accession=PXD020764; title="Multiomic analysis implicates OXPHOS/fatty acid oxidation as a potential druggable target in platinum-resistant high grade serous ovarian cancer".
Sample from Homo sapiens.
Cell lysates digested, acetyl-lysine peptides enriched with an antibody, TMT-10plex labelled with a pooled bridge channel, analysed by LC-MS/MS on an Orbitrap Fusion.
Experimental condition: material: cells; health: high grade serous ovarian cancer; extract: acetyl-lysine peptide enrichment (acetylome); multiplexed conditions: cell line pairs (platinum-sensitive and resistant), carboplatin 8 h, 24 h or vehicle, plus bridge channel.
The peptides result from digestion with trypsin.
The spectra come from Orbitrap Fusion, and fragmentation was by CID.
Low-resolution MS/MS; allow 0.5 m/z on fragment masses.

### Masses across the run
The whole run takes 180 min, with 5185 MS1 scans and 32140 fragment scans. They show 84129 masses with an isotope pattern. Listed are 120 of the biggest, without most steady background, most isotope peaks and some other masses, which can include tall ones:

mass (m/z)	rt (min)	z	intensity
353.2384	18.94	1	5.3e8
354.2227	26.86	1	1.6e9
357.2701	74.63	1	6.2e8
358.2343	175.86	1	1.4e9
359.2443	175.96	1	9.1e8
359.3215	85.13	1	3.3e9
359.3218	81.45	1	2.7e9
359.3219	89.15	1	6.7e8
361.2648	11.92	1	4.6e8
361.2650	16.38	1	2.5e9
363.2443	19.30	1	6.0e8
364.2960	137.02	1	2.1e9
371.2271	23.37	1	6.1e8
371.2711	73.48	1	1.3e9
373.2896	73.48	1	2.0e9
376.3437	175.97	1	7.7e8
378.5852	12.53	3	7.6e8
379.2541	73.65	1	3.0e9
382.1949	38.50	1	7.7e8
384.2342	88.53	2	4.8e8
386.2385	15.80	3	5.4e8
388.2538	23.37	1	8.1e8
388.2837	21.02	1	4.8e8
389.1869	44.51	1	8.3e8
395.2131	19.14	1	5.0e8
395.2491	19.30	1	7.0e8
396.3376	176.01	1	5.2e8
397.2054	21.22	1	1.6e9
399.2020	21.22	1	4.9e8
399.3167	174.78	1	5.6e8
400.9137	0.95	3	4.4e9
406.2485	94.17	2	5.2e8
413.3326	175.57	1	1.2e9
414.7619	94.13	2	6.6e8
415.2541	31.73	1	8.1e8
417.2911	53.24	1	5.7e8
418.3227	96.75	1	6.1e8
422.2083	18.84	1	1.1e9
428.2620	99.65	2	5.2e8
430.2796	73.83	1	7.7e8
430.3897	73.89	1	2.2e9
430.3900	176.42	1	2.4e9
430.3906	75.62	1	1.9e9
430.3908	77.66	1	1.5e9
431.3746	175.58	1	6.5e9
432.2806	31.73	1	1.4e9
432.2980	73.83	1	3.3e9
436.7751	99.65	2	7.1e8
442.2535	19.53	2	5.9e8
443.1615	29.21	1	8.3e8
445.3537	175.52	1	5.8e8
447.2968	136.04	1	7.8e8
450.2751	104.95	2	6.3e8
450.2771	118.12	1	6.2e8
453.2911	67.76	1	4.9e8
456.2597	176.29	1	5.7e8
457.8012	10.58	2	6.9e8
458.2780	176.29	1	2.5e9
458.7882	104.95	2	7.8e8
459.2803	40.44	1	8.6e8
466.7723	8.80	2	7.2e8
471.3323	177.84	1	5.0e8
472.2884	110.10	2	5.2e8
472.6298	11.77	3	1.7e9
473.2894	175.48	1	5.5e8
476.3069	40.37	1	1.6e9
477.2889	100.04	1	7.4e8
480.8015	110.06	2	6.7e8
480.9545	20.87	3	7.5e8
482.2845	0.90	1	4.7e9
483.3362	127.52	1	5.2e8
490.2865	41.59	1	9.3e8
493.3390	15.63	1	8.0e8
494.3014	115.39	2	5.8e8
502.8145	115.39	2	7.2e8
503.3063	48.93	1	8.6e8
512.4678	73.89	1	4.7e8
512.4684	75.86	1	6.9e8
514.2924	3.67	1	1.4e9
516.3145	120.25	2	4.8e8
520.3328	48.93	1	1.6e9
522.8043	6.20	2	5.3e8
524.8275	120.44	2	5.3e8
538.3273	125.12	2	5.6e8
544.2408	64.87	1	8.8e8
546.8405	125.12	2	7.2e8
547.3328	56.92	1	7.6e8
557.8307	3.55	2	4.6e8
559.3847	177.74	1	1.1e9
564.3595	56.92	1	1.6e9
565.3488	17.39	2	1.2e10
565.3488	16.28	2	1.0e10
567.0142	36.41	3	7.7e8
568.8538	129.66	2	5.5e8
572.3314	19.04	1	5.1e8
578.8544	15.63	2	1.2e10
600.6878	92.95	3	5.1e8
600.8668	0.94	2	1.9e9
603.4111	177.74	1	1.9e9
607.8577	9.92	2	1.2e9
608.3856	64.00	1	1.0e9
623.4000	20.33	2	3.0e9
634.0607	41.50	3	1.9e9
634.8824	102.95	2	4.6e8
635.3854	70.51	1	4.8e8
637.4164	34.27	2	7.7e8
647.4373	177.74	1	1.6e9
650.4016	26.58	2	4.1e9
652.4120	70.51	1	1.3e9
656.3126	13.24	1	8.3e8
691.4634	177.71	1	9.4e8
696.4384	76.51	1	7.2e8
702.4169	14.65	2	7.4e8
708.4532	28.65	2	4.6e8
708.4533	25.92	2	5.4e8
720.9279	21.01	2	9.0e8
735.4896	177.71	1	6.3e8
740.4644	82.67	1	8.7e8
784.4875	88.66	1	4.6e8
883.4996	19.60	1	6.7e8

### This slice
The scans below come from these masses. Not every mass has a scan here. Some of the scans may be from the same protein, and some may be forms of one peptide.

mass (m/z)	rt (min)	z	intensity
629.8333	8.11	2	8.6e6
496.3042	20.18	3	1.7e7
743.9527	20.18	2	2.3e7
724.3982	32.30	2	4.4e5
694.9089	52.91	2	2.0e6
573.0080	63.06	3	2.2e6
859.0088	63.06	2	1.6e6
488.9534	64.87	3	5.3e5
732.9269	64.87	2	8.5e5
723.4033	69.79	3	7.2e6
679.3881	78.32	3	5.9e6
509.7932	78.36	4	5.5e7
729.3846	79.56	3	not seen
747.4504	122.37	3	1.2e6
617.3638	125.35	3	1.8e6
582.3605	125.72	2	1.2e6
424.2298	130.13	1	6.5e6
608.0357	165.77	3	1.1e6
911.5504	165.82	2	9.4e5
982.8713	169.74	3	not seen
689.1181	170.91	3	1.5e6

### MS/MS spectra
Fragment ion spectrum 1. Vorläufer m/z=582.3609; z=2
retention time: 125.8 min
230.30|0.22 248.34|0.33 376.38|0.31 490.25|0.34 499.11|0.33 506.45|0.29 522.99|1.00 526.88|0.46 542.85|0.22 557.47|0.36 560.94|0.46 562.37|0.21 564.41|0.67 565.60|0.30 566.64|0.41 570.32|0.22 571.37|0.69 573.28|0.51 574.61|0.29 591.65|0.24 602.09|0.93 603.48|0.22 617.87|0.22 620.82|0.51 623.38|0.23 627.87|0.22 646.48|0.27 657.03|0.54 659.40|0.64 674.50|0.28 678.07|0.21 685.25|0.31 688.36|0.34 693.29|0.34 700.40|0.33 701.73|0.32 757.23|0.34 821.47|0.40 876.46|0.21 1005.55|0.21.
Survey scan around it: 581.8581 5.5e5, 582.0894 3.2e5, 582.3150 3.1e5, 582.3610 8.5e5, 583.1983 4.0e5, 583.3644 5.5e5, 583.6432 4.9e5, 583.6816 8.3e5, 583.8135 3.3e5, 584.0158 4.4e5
Proposed peptides: {"(+229.16)-IFLWSLR": "85%", "(+229.16)-LFLWSLR": "5%"}
Source protein: Cleavage and polyadenylation specificity factor subunit 1 (CPSF1, Q10570) (or a close relative)
Annotation, taking the likeliest candidate: 674.50 [y5], 821.47 [y6], 490.25 [b2], 603.48 [b3], 876.46 [b5], 573.28 [parent-H2O²⁺]

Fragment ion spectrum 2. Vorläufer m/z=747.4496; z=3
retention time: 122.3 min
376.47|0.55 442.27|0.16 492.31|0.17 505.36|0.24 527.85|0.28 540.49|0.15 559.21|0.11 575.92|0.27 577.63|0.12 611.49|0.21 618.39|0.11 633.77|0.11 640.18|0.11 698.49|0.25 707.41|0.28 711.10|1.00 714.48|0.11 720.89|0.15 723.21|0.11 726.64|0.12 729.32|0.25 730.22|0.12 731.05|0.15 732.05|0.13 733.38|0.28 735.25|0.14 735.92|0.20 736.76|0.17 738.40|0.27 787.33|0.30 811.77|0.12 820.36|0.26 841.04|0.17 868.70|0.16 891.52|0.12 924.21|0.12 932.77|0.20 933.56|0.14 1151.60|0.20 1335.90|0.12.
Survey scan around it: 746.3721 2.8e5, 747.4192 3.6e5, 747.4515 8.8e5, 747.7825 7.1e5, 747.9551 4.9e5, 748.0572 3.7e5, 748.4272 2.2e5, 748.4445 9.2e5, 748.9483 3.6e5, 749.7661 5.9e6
Proposed peptides: {"(+229.16)-LVPVLSAK(+42.01)AAQASDLEK(+229.16)": "99%"}
Source protein: Transaldolase (TALDO1, P37837)
Annotation: 505.36 [y2], 618.39 [y3], 733.38 [y4], 820.36 [y5], 442.27 [b2], 540.49 [b8²⁺], 575.92 [b9²⁺], 611.49 [b10²⁺], 711.10 [b12²⁺], 811.77 [b14²⁺], 868.70 [b15²⁺], 924.21 [b16-H2O²⁺], 376.47 [y1 or b5²⁺], 891.52 [y6 or b7-H2O]

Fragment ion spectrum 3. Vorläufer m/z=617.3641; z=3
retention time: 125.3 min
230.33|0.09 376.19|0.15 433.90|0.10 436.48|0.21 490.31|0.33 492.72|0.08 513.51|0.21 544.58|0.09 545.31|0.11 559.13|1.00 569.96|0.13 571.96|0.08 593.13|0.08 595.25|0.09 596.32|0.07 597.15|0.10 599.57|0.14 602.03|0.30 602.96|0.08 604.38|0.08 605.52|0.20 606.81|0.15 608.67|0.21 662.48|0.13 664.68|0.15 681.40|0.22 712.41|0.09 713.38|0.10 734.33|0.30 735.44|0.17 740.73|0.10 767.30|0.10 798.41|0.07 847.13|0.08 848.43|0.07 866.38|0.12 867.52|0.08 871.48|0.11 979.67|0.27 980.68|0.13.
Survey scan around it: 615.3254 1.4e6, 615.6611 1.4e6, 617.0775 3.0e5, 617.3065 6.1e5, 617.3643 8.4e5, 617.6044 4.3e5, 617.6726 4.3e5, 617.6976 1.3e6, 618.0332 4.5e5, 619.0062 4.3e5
Proposed peptides: {"(+229.16)-FYVQVLHLMNK(+229.16)": "99%"}
Source protein: RNA-binding region-containing protein 3 (RNPC3, Q96LT9)
Annotation: 376.19 [y1], 734.33 [y4], 871.48 [y5], 436.48 [y5²⁺], 492.72 [y6²⁺], 767.30 [b4], 866.38 [b5], 433.90 [b5²⁺], 559.13 [b7²⁺], 604.38 [y3-NH3], 848.43 [b5-H2O], 490.31 [y2 or b6²⁺], 735.44 [y4 iso1], 867.52 [b5 iso1]

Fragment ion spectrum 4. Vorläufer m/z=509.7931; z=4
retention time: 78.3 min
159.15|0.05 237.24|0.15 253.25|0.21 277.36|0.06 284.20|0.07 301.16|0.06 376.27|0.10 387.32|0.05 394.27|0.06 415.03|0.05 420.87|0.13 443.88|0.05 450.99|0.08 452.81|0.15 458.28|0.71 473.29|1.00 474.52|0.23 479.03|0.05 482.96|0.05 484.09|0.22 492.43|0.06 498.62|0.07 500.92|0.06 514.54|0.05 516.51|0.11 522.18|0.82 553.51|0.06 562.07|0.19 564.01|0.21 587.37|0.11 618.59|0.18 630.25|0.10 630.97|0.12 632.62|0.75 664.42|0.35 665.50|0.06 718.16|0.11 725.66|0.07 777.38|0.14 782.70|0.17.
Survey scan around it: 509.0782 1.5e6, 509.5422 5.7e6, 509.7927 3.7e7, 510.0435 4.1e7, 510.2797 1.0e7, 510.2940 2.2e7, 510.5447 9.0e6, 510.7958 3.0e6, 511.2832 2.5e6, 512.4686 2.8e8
Proposed peptides: {"(+229.16)-YAAELHLVHWNPK(+229.16)": "99%"}
Source protein: Carbonic anhydrase 3 (CA3, P07451)
Annotation: 376.27 [y1], 473.29 [y2], 237.24 [y2²⁺], 587.37 [y3], 387.32 [y4²⁺], 562.07 [y7²⁺], 630.25 [y8²⁺], 420.87 [y8³⁺], 664.42 [b4], 777.38 [b5], 514.54 [b7²⁺], 564.01 [b8²⁺], 632.62 [b9²⁺], 725.66 [b10²⁺], 484.09 [b10³⁺], 782.70 [b11²⁺], 522.18 [b11³⁺], 159.15 [imm. W], 665.50 [b4 iso1]

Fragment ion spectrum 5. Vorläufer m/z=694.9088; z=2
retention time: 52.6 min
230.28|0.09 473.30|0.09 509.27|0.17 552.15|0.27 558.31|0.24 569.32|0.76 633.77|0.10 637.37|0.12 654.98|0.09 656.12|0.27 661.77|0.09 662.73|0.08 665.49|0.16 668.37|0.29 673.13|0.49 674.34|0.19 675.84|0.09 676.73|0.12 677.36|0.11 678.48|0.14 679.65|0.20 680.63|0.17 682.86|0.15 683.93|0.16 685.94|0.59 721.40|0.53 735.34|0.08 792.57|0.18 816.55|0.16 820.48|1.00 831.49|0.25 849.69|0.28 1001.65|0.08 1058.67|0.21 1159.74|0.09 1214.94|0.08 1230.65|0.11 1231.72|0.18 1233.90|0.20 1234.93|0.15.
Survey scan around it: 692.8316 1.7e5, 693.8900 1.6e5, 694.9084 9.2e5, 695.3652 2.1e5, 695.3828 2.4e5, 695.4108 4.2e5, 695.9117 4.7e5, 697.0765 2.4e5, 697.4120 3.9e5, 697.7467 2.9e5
Proposed peptides: {"(+229.16)-TGK(+42.01)YVPPSLR": "99%"}
Source protein: Eukaryotic translation initiation factor 3 subunit G (EIF3G, O75821)
Annotation: 569.32 [y5], 668.37 [y6], 831.49 [y7], 1001.65 [y8], 1058.67 [y9], 558.31 [b3], 721.40 [b4], 820.48 [b5], 685.94 [parent-H2O²⁺]

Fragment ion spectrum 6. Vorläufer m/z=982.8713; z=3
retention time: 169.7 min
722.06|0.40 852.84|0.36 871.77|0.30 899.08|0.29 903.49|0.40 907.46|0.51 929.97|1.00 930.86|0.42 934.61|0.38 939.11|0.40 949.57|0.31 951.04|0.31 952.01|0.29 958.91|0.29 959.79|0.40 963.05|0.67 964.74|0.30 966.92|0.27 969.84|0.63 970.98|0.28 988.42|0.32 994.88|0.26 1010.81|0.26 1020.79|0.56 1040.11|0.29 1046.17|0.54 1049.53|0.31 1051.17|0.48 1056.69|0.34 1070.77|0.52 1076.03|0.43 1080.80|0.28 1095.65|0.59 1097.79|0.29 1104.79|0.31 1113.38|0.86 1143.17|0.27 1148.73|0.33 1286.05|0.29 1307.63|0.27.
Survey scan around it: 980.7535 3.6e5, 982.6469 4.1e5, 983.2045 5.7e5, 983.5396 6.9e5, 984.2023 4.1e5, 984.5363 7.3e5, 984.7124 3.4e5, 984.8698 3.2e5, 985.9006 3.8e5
Proposed peptides: {"(+229.16)-HLPPPLYVLFVQATAYGQAC(+57.02)DK(+229.16)": "90%"}
Source protein: THO complex subunit 5 (THOC5, Q13769)
Annotation: 907.46 [y6], 903.49 [b14²⁺], 939.11 [b15²⁺], 1020.79 [b16²⁺], 1049.53 [b17²⁺], 1113.38 [b18²⁺], 1148.73 [b19²⁺], 1286.05 [b21²⁺], 1040.11 [b17-H2O²⁺]

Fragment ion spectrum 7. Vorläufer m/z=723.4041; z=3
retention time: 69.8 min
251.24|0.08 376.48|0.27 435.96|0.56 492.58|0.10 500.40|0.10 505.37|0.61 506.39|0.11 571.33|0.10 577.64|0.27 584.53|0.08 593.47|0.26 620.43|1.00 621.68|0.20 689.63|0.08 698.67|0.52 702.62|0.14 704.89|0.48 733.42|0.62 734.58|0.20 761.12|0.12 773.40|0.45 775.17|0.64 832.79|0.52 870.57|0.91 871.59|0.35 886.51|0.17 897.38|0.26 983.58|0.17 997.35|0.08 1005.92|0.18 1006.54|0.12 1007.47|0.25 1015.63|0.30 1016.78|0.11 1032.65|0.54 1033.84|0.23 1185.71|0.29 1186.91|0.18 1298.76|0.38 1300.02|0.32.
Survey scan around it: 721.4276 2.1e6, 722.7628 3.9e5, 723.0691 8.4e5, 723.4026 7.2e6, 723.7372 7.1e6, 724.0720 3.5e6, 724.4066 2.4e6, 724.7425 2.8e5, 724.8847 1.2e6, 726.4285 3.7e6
Proposed peptides: {"(+229.16)-AAQASDLEK(+42.01)IHLDEK(+229.16)": "99%"}
Source protein: Transaldolase (TALDO1, P37837)
Annotation: 376.48 [y1], 505.37 [y2], 620.43 [y3], 733.42 [y4], 870.57 [y5], 435.96 [y5²⁺], 983.58 [y6], 492.58 [y6²⁺], 577.64 [y7²⁺], 698.67 [y9²⁺], 500.40 [b3], 571.33 [b4], 773.40 [b6], 886.51 [b7], 1015.63 [b8], 1185.71 [b9], 593.47 [b9²⁺], 1298.76 [b10], 775.17 [b12²⁺], 832.79 [b13²⁺], 897.38 [b14²⁺], 689.63 [y9-H2O²⁺], 584.53 [b9-H2O²⁺], 506.39 [y2 iso1], 734.58 [y4 iso1], 871.59 [y5 iso1], 1016.78 [b8 iso1], 1186.91 [b9 iso1]

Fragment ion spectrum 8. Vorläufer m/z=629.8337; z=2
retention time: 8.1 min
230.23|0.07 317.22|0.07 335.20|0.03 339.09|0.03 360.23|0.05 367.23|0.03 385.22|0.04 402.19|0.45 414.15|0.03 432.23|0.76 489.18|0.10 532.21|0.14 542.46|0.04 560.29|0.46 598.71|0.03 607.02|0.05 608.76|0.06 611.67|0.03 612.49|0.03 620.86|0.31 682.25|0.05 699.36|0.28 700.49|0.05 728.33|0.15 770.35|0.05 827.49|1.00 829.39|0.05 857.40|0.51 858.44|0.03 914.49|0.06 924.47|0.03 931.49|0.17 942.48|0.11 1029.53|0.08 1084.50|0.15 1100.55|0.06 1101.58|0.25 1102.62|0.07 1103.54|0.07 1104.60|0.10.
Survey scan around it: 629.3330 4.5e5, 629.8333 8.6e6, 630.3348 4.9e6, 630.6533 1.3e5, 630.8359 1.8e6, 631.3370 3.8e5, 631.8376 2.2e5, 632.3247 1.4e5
Proposed peptides: {"(+229.16)-SDGAPAEGK(+42.01)R": "99%"}
Source protein: THO complex subunit 5 (THOC5, Q13769)
Annotation: 402.19 [y3], 699.36 [y6], 770.35 [y7], 827.49 [y8], 942.48 [y9], 317.22 [b1], 432.23 [b2], 489.18 [b3], 560.29 [b4], 728.33 [b6], 857.40 [b7], 914.49 [b8], 1084.50 [b9], 385.22 [y3-NH3], 682.25 [y6-NH3], 924.47 [y9-H2O], 414.15 [b2-H2O], 532.21 [a4], 829.39 [a7], 620.86 [parent-H2O²⁺], 700.49 [y6 iso1], 858.44 [b7 iso1]

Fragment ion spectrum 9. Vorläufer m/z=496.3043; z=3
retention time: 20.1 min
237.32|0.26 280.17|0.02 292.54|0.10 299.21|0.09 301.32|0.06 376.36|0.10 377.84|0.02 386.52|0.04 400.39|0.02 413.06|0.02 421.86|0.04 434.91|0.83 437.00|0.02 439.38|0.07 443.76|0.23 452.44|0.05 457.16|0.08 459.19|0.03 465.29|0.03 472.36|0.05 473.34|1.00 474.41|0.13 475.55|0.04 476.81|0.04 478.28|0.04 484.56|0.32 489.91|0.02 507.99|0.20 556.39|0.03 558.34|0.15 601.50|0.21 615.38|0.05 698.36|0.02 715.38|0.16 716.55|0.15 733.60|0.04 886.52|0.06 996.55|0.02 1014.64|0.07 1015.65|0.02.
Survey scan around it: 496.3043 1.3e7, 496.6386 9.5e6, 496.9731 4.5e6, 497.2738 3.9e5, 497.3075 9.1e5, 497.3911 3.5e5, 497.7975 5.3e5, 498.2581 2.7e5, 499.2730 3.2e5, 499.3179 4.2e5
Proposed peptides: {"(+229.16)-QTVGTK(+42.01)QPK(+229.16)": "99%"}
Source protein: AF4/FMR2 family member 1 (AFF1, P51825)
Annotation: 376.36 [y1], 473.34 [y2], 237.32 [y2²⁺], 601.50 [y3], 301.32 [y3²⁺], 386.52 [y4²⁺], 437.00 [y5²⁺], 465.29 [y6²⁺], 459.19 [b2], 558.34 [b3], 615.38 [b4], 886.52 [b6], 443.76 [b6²⁺], 1014.64 [b7], 507.99 [b7²⁺], 299.21 [b4-H2O²⁺], 434.91 [b6-H2O²⁺], 996.55 [b7-H2O], 474.41 [y2 iso1], 1015.65 [b7 iso1]

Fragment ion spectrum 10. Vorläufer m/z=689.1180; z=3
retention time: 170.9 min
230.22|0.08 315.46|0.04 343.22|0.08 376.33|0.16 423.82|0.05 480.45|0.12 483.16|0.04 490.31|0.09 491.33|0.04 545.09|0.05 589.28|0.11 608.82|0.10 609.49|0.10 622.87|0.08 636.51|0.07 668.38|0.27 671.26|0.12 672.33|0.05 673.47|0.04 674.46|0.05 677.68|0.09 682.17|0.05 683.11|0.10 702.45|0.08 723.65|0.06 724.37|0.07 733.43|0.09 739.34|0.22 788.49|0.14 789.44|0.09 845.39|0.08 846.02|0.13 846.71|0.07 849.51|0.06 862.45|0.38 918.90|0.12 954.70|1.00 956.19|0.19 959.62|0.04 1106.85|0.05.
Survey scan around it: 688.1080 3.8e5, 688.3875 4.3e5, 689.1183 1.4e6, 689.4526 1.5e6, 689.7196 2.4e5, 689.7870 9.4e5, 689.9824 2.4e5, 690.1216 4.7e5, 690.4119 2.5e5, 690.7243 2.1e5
Proposed peptides: {"(+229.16)-LFVLFGAEILK(+229.16)K(+229.16)": "99%"}
Source protein: Transaldolase (TALDO1, P37837)
Annotation: 376.33 [y1], 733.43 [y2], 846.71 [y3], 423.82 [y3²⁺], 608.82 [y7²⁺], 739.34 [y9²⁺], 788.49 [y10²⁺], 862.45 [y11²⁺], 343.22 [b1], 490.31 [b2], 589.28 [b3], 702.45 [b4], 849.51 [b5], 846.02 [b11²⁺], 674.46 [a4], 480.45 [y4²⁺ or b7-H2O²⁺]

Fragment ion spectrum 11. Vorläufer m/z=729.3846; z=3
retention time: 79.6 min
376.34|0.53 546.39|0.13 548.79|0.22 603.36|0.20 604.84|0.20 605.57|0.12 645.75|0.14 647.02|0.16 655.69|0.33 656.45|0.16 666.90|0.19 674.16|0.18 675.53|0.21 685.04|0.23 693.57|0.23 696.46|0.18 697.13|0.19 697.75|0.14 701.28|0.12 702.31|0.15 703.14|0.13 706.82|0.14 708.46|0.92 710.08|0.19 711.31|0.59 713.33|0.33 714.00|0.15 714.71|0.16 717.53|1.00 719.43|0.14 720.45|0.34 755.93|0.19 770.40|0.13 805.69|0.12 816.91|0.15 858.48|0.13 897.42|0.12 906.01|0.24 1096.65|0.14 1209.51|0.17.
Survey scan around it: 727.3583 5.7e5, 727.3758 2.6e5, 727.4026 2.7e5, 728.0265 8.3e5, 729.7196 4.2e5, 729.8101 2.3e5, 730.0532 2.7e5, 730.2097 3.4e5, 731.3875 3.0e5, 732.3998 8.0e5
Proposed peptides: {"(+229.16)-FNPETDYLTGTDGK(+42.01)K(+229.16)": "99%"}
Source protein: Aconitate hydratase, mitochondrial (ACO2, Q99798)
Annotation: 376.34 [y1], 546.39 [y2], 603.36 [y3], 685.04 [y10²⁺], 717.53 [b4], 1096.65 [b7], 548.79 [b7²⁺], 1209.51 [b8], 605.57 [b8²⁺], 655.69 [b9²⁺], 858.48 [y6-H2O], 647.02 [b9-H2O²⁺], 675.53 [b10-H2O²⁺]

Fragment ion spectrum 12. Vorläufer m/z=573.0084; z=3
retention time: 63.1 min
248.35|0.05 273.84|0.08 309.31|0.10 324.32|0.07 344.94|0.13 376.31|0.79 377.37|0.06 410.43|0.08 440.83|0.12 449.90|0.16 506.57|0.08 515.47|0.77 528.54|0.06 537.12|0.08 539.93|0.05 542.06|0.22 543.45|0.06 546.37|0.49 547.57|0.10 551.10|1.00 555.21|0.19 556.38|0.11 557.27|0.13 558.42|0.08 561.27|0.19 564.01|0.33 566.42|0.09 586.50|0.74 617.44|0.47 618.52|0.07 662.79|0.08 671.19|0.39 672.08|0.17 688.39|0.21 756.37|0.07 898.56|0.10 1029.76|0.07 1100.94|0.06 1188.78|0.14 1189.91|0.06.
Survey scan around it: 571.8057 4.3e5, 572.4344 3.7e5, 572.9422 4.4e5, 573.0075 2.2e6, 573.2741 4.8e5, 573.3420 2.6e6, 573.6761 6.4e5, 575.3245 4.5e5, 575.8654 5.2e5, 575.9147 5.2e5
Proposed peptides: {"(+229.16)-VSAVPTNMAAK(+42.01)K(+229.16)": "99%"}
Source protein: Zinc finger RNA-binding protein (ZFR, Q96KR1)
Annotation: 376.31 [y1], 546.37 [y2], 273.84 [y2²⁺], 617.44 [y3], 309.31 [y3²⁺], 688.39 [y4], 344.94 [y4²⁺], 410.43 [y5²⁺], 566.42 [y8²⁺], 898.56 [b7], 449.90 [b7²⁺], 1029.76 [b8], 515.47 [b8²⁺], 551.10 [b9²⁺], 671.19 [b11²⁺], 528.54 [y2-H2O], 557.27 [y8-H2O²⁺], 440.83 [b7-H2O²⁺], 542.06 [b9-H2O²⁺], 586.50 [b10²⁺ or b4], 662.79 [b11-H2O²⁺ or b11-NH3²⁺], 377.37 [y1 iso1], 618.52 [y3 iso1]

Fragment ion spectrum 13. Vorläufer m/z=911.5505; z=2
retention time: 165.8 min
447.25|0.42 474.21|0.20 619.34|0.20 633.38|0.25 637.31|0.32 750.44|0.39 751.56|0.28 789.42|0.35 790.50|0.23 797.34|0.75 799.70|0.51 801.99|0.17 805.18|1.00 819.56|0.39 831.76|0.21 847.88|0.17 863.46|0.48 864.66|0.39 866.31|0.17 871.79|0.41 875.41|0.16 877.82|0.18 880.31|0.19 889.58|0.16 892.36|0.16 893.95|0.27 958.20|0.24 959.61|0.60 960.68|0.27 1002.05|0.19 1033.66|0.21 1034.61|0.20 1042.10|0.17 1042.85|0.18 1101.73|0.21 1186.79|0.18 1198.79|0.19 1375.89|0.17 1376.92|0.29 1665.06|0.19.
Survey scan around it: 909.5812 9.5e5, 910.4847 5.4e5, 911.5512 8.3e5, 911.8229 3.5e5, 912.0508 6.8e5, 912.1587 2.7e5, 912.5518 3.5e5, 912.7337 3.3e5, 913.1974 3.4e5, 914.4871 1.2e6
Proposed peptides: {"(+229.16)-MLYLIGLGLGDAK(+229.16)": "99%"}
Source protein: Diphthine methyl ester synthase (DPH5, Q9H2P9)
Annotation: 447.25 [y2], 789.42 [y6], 959.61 [y8], 474.21 [b2], 637.31 [b3], 750.44 [b4], 863.46 [b5], 1033.66 [b7], 1375.89 [b11], 619.34 [y4 or b3-H2O], 960.68 [y8 iso1]

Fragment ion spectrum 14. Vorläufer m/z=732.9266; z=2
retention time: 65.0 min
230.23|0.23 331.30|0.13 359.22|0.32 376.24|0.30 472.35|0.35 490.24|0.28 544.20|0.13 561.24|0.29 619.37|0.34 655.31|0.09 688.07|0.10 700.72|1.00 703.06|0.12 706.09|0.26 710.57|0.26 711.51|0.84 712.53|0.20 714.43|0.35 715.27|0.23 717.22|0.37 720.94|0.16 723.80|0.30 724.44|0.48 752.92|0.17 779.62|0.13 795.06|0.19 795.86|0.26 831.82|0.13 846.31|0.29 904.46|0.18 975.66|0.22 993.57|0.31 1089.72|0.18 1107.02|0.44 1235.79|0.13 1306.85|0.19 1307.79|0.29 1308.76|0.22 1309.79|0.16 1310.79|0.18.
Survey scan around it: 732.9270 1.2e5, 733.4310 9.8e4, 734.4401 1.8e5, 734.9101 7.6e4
Proposed peptides: {"(+229.16)-ELFDK(+42.01)ANK(+229.16)": "99%"}
Source protein: Transmembrane protein 256 (TMEM256, Q8N2U0)
Annotation: 376.24 [y1], 490.24 [y2], 561.24 [y3], 846.31 [y5], 993.57 [y6], 1107.02 [y7], 359.22 [b1], 472.35 [b2], 619.37 [b3], 904.46 [b5], 975.66 [b6], 714.43 [y4-NH3], 331.30 [a1], 1089.72 [b7 or y7-NH3], 723.80 [parent-H2O²⁺]

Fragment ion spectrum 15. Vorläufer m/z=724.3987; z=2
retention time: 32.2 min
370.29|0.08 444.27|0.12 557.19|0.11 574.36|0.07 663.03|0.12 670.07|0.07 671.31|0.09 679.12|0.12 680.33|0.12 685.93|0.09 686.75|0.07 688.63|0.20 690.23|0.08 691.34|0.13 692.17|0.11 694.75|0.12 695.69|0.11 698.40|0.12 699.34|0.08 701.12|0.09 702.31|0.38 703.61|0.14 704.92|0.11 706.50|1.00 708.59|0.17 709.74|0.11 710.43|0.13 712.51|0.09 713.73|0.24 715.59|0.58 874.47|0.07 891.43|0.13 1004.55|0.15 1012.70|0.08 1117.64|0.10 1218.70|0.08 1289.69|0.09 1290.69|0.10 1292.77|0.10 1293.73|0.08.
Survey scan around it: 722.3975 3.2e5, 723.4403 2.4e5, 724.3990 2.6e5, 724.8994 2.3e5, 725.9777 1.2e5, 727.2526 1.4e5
Proposed peptides: {"(+229.16)-TILNNGK(+42.01)TC(+57.02)R": "99%"}
Source protein: Carbonic anhydrase 3 (CA3, P07451)
Annotation: 891.43 [y7], 1004.55 [y8], 1117.64 [y9], 444.27 [b2], 557.19 [b3], 671.31 [b4], 1012.70 [b7], 874.47 [y7-NH3], 715.59 [parent-H2O²⁺]

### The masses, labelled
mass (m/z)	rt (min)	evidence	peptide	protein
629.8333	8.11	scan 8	(+229.16)-SDGAPAEGK(+42.01)R	THOC5
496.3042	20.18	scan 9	(+229.16)-QTVGTK(+42.01)QPK(+229.16)	AFF1
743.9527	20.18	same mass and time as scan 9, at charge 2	(+229.16)-QTVGTK(+42.01)QPK(+229.16)	AFF1
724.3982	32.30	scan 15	(+229.16)-TILNNGK(+42.01)TC(+57.02)R	CA3
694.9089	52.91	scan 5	(+229.16)-TGK(+42.01)YVPPSLR	EIF3G
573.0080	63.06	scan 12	(+229.16)-VSAVPTNMAAK(+42.01)K(+229.16)	ZFR
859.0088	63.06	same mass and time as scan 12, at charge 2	(+229.16)-VSAVPTNMAAK(+42.01)K(+229.16)	ZFR
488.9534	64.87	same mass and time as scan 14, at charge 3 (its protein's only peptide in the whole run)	(+229.16)-ELFDK(+42.01)ANK(+229.16)	TMEM256 (rests on one peptide)
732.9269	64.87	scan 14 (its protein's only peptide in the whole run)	(+229.16)-ELFDK(+42.01)ANK(+229.16)	TMEM256 (rests on one peptide)
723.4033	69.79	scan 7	(+229.16)-AAQASDLEK(+42.01)IHLDEK(+229.16)	TALDO1
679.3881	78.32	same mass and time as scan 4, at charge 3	(+229.16)-YAAELHLVHWNPK(+229.16)	CA3
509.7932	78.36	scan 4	(+229.16)-YAAELHLVHWNPK(+229.16)	CA3
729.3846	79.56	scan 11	(+229.16)-FNPETDYLTGTDGK(+42.01)K(+229.16)	ACO2
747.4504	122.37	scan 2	(+229.16)-LVPVLSAK(+42.01)AAQASDLEK(+229.16)	TALDO1
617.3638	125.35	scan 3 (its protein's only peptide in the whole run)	(+229.16)-FYVQVLHLMNK(+229.16)	RNPC3 (rests on one peptide)
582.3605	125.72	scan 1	(+229.16)-IFLWSLR	CPSF1 (or a close relative)
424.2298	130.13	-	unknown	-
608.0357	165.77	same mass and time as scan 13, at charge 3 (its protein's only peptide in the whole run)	(+229.16)-MLYLIGLGLGDAK(+229.16)	DPH5 (rests on one peptide)
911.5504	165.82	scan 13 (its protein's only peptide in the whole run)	(+229.16)-MLYLIGLGLGDAK(+229.16)	DPH5 (rests on one peptide)
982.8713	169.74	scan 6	(+229.16)-HLPPPLYVLFVQATAYGQAC(+57.02)DK(+229.16)	THOC5
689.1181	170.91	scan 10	(+229.16)-LFVLFGAEILK(+229.16)K(+229.16)	TALDO1

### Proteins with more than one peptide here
- Scans 2, 7 and 10: 3 peptides of Transaldolase (TALDO1, P37837). These scans cover residues 87-98 and 270-292 of its 337 residues.
- Scans 4 and 15: 2 peptides of Carbonic anhydrase 3 (CA3, P07451). These scans cover residues 58-67 and 114-126 of its 260 residues.
- Scans 6 and 8: 2 peptides of THO complex subunit 5 (THOC5, Q13769). These scans cover residues 16-25 and 263-284 of its 683 residues.